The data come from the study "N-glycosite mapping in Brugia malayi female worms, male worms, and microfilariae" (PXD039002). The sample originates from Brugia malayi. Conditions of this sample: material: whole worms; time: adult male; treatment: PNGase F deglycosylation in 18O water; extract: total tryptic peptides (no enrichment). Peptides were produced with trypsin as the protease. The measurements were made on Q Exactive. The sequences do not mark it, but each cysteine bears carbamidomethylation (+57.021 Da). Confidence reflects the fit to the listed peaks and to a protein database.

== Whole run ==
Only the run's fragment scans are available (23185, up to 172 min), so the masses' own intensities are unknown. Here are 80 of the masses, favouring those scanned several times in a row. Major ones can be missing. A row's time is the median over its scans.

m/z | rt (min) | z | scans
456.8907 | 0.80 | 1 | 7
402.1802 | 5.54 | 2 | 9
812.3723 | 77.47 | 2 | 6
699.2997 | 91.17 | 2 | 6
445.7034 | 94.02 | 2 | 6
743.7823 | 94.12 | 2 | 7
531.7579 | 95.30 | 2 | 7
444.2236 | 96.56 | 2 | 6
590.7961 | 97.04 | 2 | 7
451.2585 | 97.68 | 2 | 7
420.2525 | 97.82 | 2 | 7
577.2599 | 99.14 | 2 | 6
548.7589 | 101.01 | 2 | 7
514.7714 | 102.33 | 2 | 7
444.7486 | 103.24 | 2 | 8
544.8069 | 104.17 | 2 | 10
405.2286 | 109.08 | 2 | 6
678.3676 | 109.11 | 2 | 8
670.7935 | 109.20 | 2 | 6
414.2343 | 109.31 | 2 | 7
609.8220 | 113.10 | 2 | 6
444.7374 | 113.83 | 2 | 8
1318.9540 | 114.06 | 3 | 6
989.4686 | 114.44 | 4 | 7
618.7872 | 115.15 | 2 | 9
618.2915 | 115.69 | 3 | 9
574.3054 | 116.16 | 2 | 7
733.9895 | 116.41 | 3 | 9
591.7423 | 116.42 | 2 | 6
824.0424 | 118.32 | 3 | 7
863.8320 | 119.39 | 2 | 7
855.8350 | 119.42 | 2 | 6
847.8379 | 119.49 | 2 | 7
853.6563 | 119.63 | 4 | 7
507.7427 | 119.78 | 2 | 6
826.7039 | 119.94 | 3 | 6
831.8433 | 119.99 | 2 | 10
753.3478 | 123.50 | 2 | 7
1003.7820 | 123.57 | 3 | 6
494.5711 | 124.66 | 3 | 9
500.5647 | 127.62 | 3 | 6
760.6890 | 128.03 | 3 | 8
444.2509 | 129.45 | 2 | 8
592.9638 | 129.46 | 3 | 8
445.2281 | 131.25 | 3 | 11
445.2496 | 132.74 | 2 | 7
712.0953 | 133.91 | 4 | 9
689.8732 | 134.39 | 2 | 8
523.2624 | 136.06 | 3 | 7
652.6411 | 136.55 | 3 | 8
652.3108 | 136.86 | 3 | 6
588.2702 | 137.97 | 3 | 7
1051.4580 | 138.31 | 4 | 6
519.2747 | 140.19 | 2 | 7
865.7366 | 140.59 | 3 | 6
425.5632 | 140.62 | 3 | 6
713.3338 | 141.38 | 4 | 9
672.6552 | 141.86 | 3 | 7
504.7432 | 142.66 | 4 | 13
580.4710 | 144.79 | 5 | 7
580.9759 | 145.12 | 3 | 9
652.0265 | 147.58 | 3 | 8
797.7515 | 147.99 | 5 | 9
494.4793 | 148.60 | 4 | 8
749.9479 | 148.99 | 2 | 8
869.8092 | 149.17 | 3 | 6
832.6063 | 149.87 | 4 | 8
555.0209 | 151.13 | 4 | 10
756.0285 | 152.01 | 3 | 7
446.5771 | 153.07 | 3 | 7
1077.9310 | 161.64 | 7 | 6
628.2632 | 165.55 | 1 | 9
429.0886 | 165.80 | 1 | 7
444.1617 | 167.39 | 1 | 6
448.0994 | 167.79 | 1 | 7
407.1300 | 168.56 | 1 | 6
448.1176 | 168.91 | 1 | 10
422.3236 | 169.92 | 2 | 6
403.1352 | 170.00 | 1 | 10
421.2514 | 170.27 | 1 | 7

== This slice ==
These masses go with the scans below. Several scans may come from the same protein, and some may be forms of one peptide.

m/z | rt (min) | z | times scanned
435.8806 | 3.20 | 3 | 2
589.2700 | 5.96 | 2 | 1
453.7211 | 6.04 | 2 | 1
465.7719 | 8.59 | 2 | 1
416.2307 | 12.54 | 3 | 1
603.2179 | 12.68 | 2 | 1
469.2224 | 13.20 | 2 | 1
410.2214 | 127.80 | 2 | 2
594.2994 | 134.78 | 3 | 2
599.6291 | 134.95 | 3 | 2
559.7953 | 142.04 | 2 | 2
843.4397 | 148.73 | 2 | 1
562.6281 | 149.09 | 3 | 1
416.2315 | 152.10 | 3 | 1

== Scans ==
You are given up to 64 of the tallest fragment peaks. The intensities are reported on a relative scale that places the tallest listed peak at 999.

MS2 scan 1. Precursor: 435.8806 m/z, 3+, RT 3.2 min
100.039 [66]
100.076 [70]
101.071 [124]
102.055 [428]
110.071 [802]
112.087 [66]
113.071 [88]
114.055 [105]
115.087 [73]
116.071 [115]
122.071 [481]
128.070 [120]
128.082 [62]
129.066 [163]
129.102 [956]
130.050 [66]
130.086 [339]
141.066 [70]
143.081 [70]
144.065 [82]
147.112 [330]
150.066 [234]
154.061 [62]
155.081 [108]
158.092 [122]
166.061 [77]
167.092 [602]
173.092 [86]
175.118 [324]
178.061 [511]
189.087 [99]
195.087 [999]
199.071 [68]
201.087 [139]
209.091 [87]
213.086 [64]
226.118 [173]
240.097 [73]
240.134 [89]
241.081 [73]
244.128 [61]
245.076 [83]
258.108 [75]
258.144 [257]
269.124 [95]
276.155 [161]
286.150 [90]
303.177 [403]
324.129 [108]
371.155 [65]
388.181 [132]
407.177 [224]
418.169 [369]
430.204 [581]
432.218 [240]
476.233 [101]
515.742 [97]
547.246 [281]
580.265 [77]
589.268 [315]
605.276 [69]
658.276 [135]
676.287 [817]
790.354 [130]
Peak annotations: 147.112 y1, 276.155 y2, 476.233 y4, 605.276 y5, 790.354 y8, 589.268 y12^2, 388.181 b4, 515.742 b11^2, 580.265 b12^2, 129.102 y1-H2O, 130.086 y1-NH3, 258.144 y2-H2O, 371.155 b4-NH3, 430.204 prec-NH3^3, 102.055 imm E
Matches:
* KGSDKGGAEAEEK (confidence 99%)
Protein: Bm7540 (Bm1_35060, A0A0H5SLJ5)

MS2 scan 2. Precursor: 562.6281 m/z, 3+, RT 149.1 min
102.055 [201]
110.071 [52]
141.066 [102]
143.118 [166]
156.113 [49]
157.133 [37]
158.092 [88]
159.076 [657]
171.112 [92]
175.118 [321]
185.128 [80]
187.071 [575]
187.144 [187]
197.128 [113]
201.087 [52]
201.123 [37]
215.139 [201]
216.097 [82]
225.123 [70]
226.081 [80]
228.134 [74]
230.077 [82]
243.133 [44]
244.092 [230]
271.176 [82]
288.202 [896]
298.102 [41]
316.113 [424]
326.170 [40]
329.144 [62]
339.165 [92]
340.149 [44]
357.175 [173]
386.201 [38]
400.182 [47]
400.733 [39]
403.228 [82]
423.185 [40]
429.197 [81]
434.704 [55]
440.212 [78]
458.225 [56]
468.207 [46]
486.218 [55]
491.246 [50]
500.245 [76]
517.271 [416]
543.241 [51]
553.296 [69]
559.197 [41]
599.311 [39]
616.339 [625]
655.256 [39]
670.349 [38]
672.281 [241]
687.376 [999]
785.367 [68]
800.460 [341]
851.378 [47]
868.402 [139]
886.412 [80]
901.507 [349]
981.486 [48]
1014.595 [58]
Peak annotations: 175.118 y1, 288.202 y2, 403.228 y3, 517.271 y4, 616.339 y5, 687.376 y6, 800.460 y7, 400.733 y7^2, 901.507 y8, 1014.595 y9, 187.071 b2, 316.113 b3, 429.197 b4, 543.241 b5, 672.281 b6, 785.367 b7, 886.412 b8, 158.092 y1-NH3, 271.176 y2-NH3, 386.201 y3-NH3, 500.245 y4-NH3, 599.311 y5-NH3, 670.349 y6-NH3, 298.102 b3-H2O, 655.256 b6-NH3, 868.402 b8-H2O, 981.486 b9-H2O, 159.076 a2, 143.118 internal-AV-CO, 157.133 internal-IA-CO, 171.112 internal-AV, 185.128 internal-IA, 187.144 internal-LT-CO, 197.128 internal-LT-H2O, 201.087 internal-AE, 215.139 internal-LT, 216.097 internal-NE-CO, 225.123 internal-EI-H2O, 226.081 internal-NE-H2O, 228.134 internal-IN, 230.077 internal-ND, 243.133 internal-EI, 244.092 internal-NE, 329.144 internal-VND, 339.165 internal-EIN-H2O, 357.175 internal-EIN, 400.182 internal-AVND, 458.225 internal-NELT, 486.218 internal-EINE, 102.055 imm E
Matches:
* DAEINELTIAVNDLR (confidence 99%)
Protein: Bm7540 (Bm1_35060, A0A0H5SLJ5)

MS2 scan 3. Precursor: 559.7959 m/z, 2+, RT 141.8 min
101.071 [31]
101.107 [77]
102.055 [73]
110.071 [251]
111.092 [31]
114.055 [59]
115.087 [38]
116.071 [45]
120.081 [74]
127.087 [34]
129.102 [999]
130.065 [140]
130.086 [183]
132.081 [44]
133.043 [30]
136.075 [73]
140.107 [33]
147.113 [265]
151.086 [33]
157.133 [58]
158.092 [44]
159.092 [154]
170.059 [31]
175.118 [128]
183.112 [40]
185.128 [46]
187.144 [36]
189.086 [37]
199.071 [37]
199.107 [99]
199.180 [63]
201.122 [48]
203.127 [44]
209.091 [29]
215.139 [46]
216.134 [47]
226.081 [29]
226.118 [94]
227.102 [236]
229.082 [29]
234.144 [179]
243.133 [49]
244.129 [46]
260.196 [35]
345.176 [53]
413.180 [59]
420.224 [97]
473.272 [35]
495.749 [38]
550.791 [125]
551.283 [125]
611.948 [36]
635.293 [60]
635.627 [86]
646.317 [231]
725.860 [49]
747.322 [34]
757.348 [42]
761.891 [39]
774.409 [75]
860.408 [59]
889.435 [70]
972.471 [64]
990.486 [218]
Peak annotations: 147.113 y1, 234.144 y2, 420.224 y3, 646.317 y5, 774.409 y6, 889.435 y7, 990.486 y8, 495.749 y8^2, 345.176 b3, 473.272 b4, 972.471 b8, 129.102 y1-H2O, 130.086 y1-NH3, 216.134 y2-H2O, 101.107 a1, 550.791 prec-H2O^2, 551.283 prec-NH3^2, 413.180 internal-PEW, 102.055 imm E, 159.092 imm W
Matches:
* KTDKPEWSK (confidence 99%)
Protein: Bm7540 (Bm1_35060, A0A0H5SLJ5)

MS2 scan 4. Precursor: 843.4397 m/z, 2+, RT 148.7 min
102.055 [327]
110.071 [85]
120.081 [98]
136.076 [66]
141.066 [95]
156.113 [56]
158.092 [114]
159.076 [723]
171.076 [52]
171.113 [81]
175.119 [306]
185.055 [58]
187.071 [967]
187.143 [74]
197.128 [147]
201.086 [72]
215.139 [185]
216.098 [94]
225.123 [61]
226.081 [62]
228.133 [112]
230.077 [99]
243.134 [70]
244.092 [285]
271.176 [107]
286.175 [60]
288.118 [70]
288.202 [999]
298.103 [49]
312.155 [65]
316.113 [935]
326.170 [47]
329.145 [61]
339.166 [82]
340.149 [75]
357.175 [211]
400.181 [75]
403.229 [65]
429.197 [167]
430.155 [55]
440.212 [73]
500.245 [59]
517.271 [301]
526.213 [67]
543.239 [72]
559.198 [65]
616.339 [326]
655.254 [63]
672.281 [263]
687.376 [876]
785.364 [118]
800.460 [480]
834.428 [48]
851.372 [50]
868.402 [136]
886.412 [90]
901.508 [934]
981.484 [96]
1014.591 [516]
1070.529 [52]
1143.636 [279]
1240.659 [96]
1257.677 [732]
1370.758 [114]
The same neutral mass as scan 2, at another charge and at about the same time. Recurring here: scan 2's y2, y3, y4, y5, y6, y7, y8 and y9.
Peak annotations: 175.119 y1, 288.202 y2, 403.229 y3, 517.271 y4, 616.339 y5, 687.376 y6, 800.460 y7, 901.508 y8, 1014.591 y9, 1143.636 y10, 1257.677 y11, 1370.758 y12, 187.071 b2, 316.113 b3, 429.197 b4, 543.239 b5, 672.281 b6, 785.364 b7, 886.412 b8, 1070.529 b10, 158.092 y1-NH3, 271.176 y2-NH3, 500.245 y4-NH3, 1240.659 y11-NH3, 298.103 b3-H2O, 526.213 b5-NH3, 655.254 b6-NH3, 868.402 b8-H2O, 981.484 b9-H2O, 159.076 a2, 288.118 a3, 834.428 prec-H2O^2, 171.113 internal-AV, 187.143 internal-LT-CO, 197.128 internal-LT-H2O, 201.086 internal-AE, 215.139 internal-LT, 216.098 internal-NE-CO, 225.123 internal-EI-H2O, 226.081 internal-NE-H2O, 228.133 internal-IN, 230.077 internal-ND, 243.134 internal-EI, 244.092 internal-NE, 286.175 internal-TIA, 329.145 internal-VND, 339.166 internal-EIN-H2O, 357.175 internal-EIN, 400.181 internal-AVND, 102.055 imm E
Matches:
* DAEINELTIAVNDLR (confidence 99%)
Protein: Bm7540 (Bm1_35060, A0A0H5SLJ5)

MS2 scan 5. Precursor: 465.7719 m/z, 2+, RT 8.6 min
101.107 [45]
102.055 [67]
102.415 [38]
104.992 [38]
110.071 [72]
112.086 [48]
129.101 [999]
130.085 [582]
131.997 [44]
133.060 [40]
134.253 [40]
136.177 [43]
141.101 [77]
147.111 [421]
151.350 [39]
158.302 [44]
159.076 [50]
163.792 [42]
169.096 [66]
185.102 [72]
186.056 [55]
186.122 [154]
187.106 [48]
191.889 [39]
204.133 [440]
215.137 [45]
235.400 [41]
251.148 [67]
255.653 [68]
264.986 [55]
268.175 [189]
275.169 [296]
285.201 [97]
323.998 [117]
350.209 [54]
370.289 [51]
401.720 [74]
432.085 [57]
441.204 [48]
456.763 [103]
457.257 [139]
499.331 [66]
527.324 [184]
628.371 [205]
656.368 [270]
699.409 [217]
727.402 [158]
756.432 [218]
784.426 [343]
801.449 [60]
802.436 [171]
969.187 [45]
Peak annotations: 147.111 y1, 204.133 y2, 275.169 y3, 802.436 y7, 401.720 y7^2, 285.201 b2, 527.324 b4, 656.368 b5, 727.402 b6, 784.426 b7, 129.101 y1-H2O, 130.085 y1-NH3, 186.122 y2-H2O, 187.106 y2-NH3, 268.175 b2-NH3, 255.653 b4-NH3^2, 101.107 a1, 370.289 a3, 499.331 a4, 628.371 a5, 699.409 a6, 756.432 a7, 456.763 prec-H2O^2, 457.257 prec-NH3^2, 102.055 imm E, 112.086 imm R-NH3
Matches:
* KRLEEAGK (confidence 99%)
Protein: Bm7540 (Bm1_35060, A0A0H5SLJ5)

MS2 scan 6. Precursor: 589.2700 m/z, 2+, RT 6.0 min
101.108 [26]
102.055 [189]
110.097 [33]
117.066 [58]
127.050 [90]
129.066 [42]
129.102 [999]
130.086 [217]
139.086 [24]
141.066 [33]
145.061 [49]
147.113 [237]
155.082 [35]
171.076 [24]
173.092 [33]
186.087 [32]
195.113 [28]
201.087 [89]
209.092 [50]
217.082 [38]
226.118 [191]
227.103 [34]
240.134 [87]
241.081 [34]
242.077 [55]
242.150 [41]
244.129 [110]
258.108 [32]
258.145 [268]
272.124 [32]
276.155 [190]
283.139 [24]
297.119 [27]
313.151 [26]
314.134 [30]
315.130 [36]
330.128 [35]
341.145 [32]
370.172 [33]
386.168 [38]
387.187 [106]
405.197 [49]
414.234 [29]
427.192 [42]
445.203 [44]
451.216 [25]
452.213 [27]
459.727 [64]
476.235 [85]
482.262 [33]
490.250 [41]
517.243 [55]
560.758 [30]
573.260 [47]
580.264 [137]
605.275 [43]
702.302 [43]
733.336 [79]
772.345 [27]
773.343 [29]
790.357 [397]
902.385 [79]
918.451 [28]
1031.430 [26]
Against scan 1, this peptide measures about 128.09 Da lighter. The peaks in common include that scan's y1, y2, y4, y5 and y8.
Peak annotations: 147.113 y1, 276.155 y2, 405.197 y3, 476.235 y4, 605.275 y5, 733.336 y7, 790.357 y8, 918.451 y9, 459.727 y9^2, 517.243 y10^2, 560.758 y11^2, 145.061 b2, 445.203 b5, 573.260 b7, 702.302 b8, 773.343 b9, 902.385 b10, 1031.430 b11, 129.102 y1-H2O, 130.086 y1-NH3, 258.145 y2-H2O, 387.187 y3-H2O, 772.345 y8-H2O, 451.216 y9-NH3^2, 127.050 b2-H2O, 242.077 b3-H2O, 370.172 b4-H2O, 427.192 b5-H2O, 117.066 a2, 580.264 prec-H2O^2, 129.066 internal-GA, 173.092 internal-AE-CO, 186.087 internal-GGA, 201.087 internal-AE, 244.129 internal-DK, 258.108 internal-GAE, 272.124 internal-AEA, 315.130 internal-GGAE, 330.128 internal-EAE, 101.108 imm K, 102.055 imm E
Matches:
* GSDKGGAEAEEK (confidence 99%)
Protein: Bm7540 (Bm1_35060, A0A0H5SLJ5)

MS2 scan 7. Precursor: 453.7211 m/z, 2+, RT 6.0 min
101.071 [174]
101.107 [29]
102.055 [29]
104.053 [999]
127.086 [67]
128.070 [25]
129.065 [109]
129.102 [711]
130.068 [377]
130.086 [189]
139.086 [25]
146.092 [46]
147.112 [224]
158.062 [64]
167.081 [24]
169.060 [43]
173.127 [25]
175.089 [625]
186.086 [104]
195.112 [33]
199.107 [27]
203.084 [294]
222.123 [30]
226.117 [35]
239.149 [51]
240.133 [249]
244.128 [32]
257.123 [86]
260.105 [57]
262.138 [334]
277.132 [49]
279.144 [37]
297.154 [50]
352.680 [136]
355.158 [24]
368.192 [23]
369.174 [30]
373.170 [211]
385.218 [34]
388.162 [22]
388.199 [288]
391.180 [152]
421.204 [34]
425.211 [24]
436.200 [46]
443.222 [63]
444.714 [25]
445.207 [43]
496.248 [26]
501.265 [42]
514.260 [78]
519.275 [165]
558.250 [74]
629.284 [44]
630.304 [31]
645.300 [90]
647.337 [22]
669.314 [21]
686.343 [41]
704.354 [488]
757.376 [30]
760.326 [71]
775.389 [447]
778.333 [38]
Peak annotations: 147.112 y1, 262.138 y2, 391.180 y3, 519.275 y4, 647.337 y5, 704.354 y6, 352.680 y6^2, 775.389 y7, 388.199 y7^2, 203.084 b2, 260.105 b3, 388.162 b4, 645.300 b6, 760.326 b7, 129.102 y1-H2O, 130.086 y1-NH3, 244.128 y2-H2O, 373.170 y3-H2O, 501.265 y4-H2O, 630.304 y5-NH3, 686.343 y6-H2O, 757.376 y7-H2O, 175.089 a2, 444.714 prec-H2O^2, 445.207 prec-NH3^2, 129.065 internal-AG, 186.086 internal-GQ, 257.123 internal-AGQ, 385.218 internal-AGQK, 443.222 internal-GQKE, 101.071 imm Q, 101.107 imm K, 102.055 imm E, 104.053 imm M
Matches:
* MAGQKEDK (confidence 99%)
Protein: Bm7540 (Bm1_35060, A0A0H5SLJ5)

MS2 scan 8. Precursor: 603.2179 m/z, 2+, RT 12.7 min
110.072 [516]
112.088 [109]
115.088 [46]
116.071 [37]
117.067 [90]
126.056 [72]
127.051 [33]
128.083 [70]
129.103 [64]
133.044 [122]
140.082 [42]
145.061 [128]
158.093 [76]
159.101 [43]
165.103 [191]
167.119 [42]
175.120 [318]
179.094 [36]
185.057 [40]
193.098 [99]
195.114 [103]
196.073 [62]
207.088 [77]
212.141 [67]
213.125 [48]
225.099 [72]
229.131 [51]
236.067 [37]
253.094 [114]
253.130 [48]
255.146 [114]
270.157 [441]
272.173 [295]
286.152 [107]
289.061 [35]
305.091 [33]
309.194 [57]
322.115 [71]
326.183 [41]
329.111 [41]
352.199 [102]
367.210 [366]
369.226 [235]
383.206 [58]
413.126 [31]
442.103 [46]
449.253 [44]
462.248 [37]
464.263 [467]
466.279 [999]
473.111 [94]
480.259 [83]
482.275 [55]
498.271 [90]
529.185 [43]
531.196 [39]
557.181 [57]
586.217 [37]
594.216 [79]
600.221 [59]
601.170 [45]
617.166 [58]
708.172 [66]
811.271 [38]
Peak annotations: nothing assigned
Matches: not identified

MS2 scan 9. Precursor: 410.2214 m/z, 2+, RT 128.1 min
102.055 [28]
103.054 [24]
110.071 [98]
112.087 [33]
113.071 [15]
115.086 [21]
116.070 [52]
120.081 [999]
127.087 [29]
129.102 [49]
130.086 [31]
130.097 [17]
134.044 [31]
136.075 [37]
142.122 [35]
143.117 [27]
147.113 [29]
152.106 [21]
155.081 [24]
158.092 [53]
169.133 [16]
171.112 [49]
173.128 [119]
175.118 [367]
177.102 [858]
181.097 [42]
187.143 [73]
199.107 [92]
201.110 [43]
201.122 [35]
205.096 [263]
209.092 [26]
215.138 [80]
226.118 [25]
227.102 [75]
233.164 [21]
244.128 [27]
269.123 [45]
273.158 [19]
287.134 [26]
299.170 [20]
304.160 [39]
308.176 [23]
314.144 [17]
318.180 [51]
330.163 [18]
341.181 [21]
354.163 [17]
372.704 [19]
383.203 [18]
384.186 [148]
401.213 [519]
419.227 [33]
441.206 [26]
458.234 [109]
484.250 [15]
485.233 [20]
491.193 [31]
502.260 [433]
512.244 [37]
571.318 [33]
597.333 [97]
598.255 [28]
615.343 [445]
Peak annotations: 175.118 y1, 304.160 y2, 401.213 y3, 502.260 y4, 615.343 y5, 308.176 y5^2, 205.096 b2, 318.180 b3, 419.227 b4, 158.092 y1-NH3, 287.134 y2-NH3, 383.203 y3-H2O, 384.186 y3-NH3, 484.250 y4-H2O, 485.233 y4-NH3, 597.333 y5-H2O, 299.170 y5-H2O^2, 372.704 y6-H2O^2, 177.102 a2, 171.112 internal-TP-CO, 181.097 internal-TP-H2O, 187.143 internal-LT-CO, 199.107 internal-TP, 209.092 internal-PE-H2O, 215.138 internal-LT, 227.102 internal-PE, 102.055 imm E, 112.087 imm R-NH3, 120.081 imm F
Matches:
* GFLTPER (confidence 99%)
Protein: Bm7540 (Bm1_35060, A0A0H5SLJ5)

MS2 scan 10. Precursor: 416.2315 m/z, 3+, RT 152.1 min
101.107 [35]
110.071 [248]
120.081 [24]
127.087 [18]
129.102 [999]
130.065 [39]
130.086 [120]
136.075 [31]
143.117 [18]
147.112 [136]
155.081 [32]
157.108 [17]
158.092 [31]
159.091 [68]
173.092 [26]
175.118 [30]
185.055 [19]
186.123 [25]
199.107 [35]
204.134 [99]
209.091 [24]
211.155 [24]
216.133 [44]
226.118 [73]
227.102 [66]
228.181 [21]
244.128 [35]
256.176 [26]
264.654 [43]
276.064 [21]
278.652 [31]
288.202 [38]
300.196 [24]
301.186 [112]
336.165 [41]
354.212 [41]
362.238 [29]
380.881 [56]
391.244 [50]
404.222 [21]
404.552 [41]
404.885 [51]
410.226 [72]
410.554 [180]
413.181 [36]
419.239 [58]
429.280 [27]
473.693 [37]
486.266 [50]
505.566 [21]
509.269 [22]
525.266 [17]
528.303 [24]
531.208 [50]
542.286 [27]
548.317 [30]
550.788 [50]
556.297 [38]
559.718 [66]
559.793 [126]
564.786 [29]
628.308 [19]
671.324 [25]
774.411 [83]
Relative to scan 3, this peptide measures about 128.10 Da heavier. The peaks in common include that scan's y1. Shifted by that mass, divided by the ion's charge: scan 3's y2 to 362.238 (y3 here), y3 to 548.317 (y4 here), y5 to 774.411 (y6 here), y8^2 to 559.793 (y9^2 here).
Peak annotations: 147.112 y1, 362.238 y3, 548.317 y4, 774.411 y6, 509.269 y8^2, 559.793 y9^2, 173.092 b3^2, 550.788 b9^2, 129.102 y1-H2O, 130.086 y1-NH3, 101.107 a1, 410.226 prec-H2O^3, 410.554 prec-NH3^3, 413.181 internal-PEW, 628.308 internal-PEWSK, 159.091 imm W
Matches:
* KTDKPEWSKK (confidence 99%)
Protein: Bm7540 (Bm1_35060, A0A0H5SLJ5)

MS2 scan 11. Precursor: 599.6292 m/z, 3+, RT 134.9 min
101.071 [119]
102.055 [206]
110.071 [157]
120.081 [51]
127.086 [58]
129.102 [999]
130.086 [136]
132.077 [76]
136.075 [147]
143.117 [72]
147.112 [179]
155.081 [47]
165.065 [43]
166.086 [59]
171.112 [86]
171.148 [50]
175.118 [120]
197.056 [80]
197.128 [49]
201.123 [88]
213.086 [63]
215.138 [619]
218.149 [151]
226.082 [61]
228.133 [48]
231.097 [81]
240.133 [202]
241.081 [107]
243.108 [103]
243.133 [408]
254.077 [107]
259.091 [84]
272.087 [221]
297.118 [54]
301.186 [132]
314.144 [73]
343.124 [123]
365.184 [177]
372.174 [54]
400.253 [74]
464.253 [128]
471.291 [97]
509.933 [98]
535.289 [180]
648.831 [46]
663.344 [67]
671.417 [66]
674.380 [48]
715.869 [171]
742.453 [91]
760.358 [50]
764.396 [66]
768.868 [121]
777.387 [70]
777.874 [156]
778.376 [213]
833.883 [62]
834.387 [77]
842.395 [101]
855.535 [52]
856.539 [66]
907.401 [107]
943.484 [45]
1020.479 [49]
Peak annotations: 147.112 y1, 218.149 y2, 365.184 y3, 464.253 y4, 535.289 y5, 663.344 y6, 777.387 y7, 648.831 y11^2, 777.874 y13^2, 842.395 y14^2, 243.133 b2, 372.174 b3, 907.401 b7, 1020.479 b8, 129.102 y1-H2O, 130.086 y1-NH3, 201.123 y2-NH3, 301.186 y3-CH4SO, 400.253 y4-CH4SO, 471.291 y5-CH4SO, 760.358 y7-NH3, 768.868 y13-H2O^2, 833.883 y14-NH3^2, 215.138 a2, 314.144 internal-NQA, 101.071 imm Q, 102.055 imm E, 136.075 imm Y, 778.376 y13^2 iso1, 834.387 y14-NH3^2 iso1
Matches:
* LEEEKYDINQAVM(ox)AK (confidence 99%)
Protein: Bm7540 (Bm1_35060, A0A0H5SLJ5)

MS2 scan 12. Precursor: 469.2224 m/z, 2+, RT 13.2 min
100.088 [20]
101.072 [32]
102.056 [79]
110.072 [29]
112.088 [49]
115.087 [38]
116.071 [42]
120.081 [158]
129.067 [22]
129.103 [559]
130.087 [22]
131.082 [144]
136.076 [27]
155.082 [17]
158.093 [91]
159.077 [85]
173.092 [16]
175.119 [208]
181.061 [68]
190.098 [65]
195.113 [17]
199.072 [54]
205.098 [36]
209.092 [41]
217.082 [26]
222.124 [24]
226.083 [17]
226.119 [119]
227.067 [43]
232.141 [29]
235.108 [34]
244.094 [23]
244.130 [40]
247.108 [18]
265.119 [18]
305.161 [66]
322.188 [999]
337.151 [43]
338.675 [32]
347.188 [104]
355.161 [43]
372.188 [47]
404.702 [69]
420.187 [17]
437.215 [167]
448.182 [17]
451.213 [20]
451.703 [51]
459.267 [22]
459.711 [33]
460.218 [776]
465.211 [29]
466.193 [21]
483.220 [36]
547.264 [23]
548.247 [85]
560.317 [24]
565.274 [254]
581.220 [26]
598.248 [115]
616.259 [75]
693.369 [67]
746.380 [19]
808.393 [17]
Peak annotations: 175.119 y1, 322.188 y2, 437.215 y3, 565.274 y4, 693.369 y5, 347.188 y5^2, 808.393 y6, 404.702 y6^2, 616.259 b5, 158.093 y1-NH3, 305.161 y2-NH3, 420.187 y3-NH3, 547.264 y4-H2O, 548.247 y4-NH3, 338.675 y5-NH3^2, 227.067 b2-H2O, 355.161 b3-H2O, 483.220 b4-H2O, 598.248 b5-H2O, 102.056 a1, 217.082 a2, 460.218 prec-H2O^2, 244.094 internal-QD, 244.130 internal-DK, 372.188 internal-DKQ, 101.072 imm Q, 112.088 imm R-NH3, 120.081 imm F
Matches:
* EDKQDFR (confidence 99%)
Protein: Bm7540 (Bm1_35060, A0A0H5SLJ5)

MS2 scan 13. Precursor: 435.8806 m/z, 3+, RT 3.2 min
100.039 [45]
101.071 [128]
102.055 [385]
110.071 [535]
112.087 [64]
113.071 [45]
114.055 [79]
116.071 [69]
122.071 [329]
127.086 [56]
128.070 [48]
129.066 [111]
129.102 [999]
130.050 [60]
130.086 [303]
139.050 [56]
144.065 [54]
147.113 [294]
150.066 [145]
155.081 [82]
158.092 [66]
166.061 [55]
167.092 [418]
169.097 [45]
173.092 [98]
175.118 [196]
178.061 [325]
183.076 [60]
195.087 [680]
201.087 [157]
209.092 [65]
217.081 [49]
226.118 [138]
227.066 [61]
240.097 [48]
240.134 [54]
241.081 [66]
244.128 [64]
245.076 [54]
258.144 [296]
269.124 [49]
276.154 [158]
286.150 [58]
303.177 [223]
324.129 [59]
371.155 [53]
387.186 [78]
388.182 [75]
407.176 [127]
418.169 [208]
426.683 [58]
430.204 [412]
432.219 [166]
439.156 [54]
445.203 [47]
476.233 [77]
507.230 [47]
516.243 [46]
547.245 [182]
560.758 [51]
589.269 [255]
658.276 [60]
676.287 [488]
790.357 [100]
The same precursor as scan 1 and at about the same time. Shared peaks include scan 1's b4, y1, y2, y4, y8 and y12^2.
Peak annotations: 147.113 y1, 276.154 y2, 476.233 y4, 790.357 y8, 560.758 y11^2, 589.269 y12^2, 388.182 b4, 129.102 y1-H2O, 130.086 y1-NH3, 258.144 y2-H2O, 387.186 y3-H2O, 169.097 b2-NH3, 371.155 b4-NH3, 507.230 b11-NH3^2, 430.204 prec-NH3^3, 102.055 imm E
Matches:
* KGSDKGGAEAEEK (confidence 99%)
Protein: Bm7540 (Bm1_35060, A0A0H5SLJ5)

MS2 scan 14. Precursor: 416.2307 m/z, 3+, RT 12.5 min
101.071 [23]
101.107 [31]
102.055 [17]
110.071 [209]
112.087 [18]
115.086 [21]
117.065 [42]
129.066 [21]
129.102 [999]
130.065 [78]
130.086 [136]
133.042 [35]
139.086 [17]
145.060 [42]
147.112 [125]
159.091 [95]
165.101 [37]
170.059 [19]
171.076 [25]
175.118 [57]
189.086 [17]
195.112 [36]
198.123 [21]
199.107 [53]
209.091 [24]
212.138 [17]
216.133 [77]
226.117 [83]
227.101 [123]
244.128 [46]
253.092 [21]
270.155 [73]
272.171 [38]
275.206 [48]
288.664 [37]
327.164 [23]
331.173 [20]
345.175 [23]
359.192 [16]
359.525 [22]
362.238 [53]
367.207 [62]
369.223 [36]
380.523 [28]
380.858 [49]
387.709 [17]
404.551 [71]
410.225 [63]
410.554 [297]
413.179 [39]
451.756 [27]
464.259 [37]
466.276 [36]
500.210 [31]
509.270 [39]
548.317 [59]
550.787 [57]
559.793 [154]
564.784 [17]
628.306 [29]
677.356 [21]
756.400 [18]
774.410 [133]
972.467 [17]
The same precursor as scan 10, but 140 min earlier. The peaks in common include that scan's b9^2, y1, y3, y4, y6, y8^2 and y9^2.
Peak annotations: 147.112 y1, 275.206 y2, 362.238 y3, 548.317 y4, 677.356 y5, 774.410 y6, 387.709 y6^2, 451.756 y7^2, 509.270 y8^2, 559.793 y9^2, 345.175 b3, 972.467 b8, 550.787 b9^2, 129.102 y1-H2O, 130.086 y1-NH3, 756.400 y6-H2O, 212.138 b2-H2O, 327.164 b3-H2O, 101.107 a1, 410.225 prec-H2O^3, 410.554 prec-NH3^3, 413.179 internal-PEW, 500.210 internal-PEWS, 628.306 internal-PEWSK, 102.055 imm E, 159.091 imm W
Matches:
* KTDKPEWSKK (confidence 99%)
Protein: Bm7540 (Bm1_35060, A0A0H5SLJ5)

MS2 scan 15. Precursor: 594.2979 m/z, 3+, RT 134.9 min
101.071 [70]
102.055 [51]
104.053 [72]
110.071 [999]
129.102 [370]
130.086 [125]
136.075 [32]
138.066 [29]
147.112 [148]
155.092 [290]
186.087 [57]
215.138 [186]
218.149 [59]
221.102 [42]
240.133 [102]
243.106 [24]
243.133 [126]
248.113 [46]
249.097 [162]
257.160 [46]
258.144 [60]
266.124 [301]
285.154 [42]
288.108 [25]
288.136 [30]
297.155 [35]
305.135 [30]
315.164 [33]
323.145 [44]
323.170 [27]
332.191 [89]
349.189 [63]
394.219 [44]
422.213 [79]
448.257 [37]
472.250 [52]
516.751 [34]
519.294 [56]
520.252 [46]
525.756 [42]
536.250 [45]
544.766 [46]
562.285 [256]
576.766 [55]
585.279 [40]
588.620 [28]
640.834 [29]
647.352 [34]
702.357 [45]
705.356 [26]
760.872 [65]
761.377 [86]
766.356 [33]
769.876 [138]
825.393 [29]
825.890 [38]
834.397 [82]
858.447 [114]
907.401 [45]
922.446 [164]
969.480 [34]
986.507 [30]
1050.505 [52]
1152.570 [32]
Compared with scan 11, the neutral mass is about 15.99 Da lighter. Shared peaks include scan 11's b2, b7, y1 and y2. Shifted by that mass, divided by the ion's charge: scan 11's y3 to 349.189, y4 to 448.257, y5 to 519.294, y6 to 647.352, y11^2 to 640.834.
Peak annotations: 147.112 y1, 218.149 y2, 349.189 y3, 448.257 y4, 519.294 y5, 647.352 y6, 1152.570 y10, 640.834 y11^2, 705.356 y12^2, 769.876 y13^2, 834.397 y14^2, 243.133 b2, 907.401 b7, 129.102 y1-H2O, 130.086 y1-NH3, 760.872 y13-H2O^2, 825.393 y14-H2O^2, 825.890 y14-NH3^2, 215.138 a2, 588.620 prec-NH3^3, 101.071 imm Q, 102.055 imm E, 104.053 imm M, 136.075 imm Y, 761.377 y13-H2O^2 iso1
Matches:
* LEEEKYDINQAVMAK (confidence 99%)
Protein: Bm7540 (Bm1_35060, A0A0H5SLJ5)

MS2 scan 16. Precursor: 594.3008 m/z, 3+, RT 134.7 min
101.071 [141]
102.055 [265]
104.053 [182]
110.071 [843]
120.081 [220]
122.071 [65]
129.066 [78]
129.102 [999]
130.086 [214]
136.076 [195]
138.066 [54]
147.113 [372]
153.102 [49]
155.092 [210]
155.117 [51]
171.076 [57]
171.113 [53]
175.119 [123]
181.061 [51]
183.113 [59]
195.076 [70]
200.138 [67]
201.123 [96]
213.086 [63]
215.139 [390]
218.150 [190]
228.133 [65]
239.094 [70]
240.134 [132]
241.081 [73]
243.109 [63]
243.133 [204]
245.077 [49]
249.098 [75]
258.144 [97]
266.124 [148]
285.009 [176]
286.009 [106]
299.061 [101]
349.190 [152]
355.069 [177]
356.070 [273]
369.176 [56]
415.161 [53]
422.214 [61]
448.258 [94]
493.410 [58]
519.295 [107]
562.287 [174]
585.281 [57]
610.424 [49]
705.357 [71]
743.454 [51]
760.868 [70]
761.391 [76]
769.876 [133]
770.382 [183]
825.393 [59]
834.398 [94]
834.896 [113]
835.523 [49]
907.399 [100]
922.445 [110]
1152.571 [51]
Same precursor as scan 15 and at about the same time. Shared peaks include scan 15's y2, y3, y4, y5, y10, y12^2, y13^2 and y14^2.
Peak annotations: 147.113 y1, 218.150 y2, 349.190 y3, 448.258 y4, 519.295 y5, 761.391 y7, 1152.571 y10, 705.357 y12^2, 769.876 y13^2, 834.398 y14^2, 243.133 b2, 907.399 b7, 129.102 y1-H2O, 130.086 y1-NH3, 200.138 y2-H2O, 201.123 y2-NH3, 760.868 y13-H2O^2, 825.393 y14-H2O^2, 215.139 a2, 101.071 imm Q, 102.055 imm E, 104.053 imm M, 136.076 imm Y, 770.382 y13^2 iso1, 834.896 y14^2 iso1
Matches:
* LEEEKYDINQAVMAK (confidence 90%)
Protein: Bm7540 (Bm1_35060, A0A0H5SLJ5)

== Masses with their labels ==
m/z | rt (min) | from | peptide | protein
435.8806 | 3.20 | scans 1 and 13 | KGSDKGGAEAEEK | Bm7540 (A0A0H5SLJ5)
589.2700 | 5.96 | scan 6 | GSDKGGAEAEEK | Bm7540 (A0A0H5SLJ5)
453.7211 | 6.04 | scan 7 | MAGQKEDK | Bm7540 (A0A0H5SLJ5)
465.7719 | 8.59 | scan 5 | KRLEEAGK | Bm7540 (A0A0H5SLJ5)
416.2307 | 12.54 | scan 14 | KTDKPEWSKK | Bm7540 (A0A0H5SLJ5)
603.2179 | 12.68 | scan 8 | unlabelled | -
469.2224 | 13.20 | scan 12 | EDKQDFR | Bm7540 (A0A0H5SLJ5)
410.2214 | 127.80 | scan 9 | GFLTPER | Bm7540 (A0A0H5SLJ5)
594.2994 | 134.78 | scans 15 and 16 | LEEEKYDINQAVMAK | Bm7540 (A0A0H5SLJ5)
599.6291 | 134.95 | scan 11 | LEEEKYDINQAVM(ox)AK | Bm7540 (A0A0H5SLJ5)
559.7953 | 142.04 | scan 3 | KTDKPEWSK | Bm7540 (A0A0H5SLJ5)
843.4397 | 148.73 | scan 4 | DAEINELTIAVNDLR | Bm7540 (A0A0H5SLJ5)
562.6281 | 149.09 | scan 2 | DAEINELTIAVNDLR | Bm7540 (A0A0H5SLJ5)
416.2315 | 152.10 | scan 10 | KTDKPEWSKK | Bm7540 (A0A0H5SLJ5)

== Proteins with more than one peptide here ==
- Scans 1, 2, 3, 4, 5, 6, 7, 9, 10, 11, 12, 13, 14, 15 and 16: 10 peptides of Bm7540 (Bm1_35060, A0A0H5SLJ5). These scans cover residues 48-55, 61-67, 131-160, 181-192 and 215-236 of its 278 residues.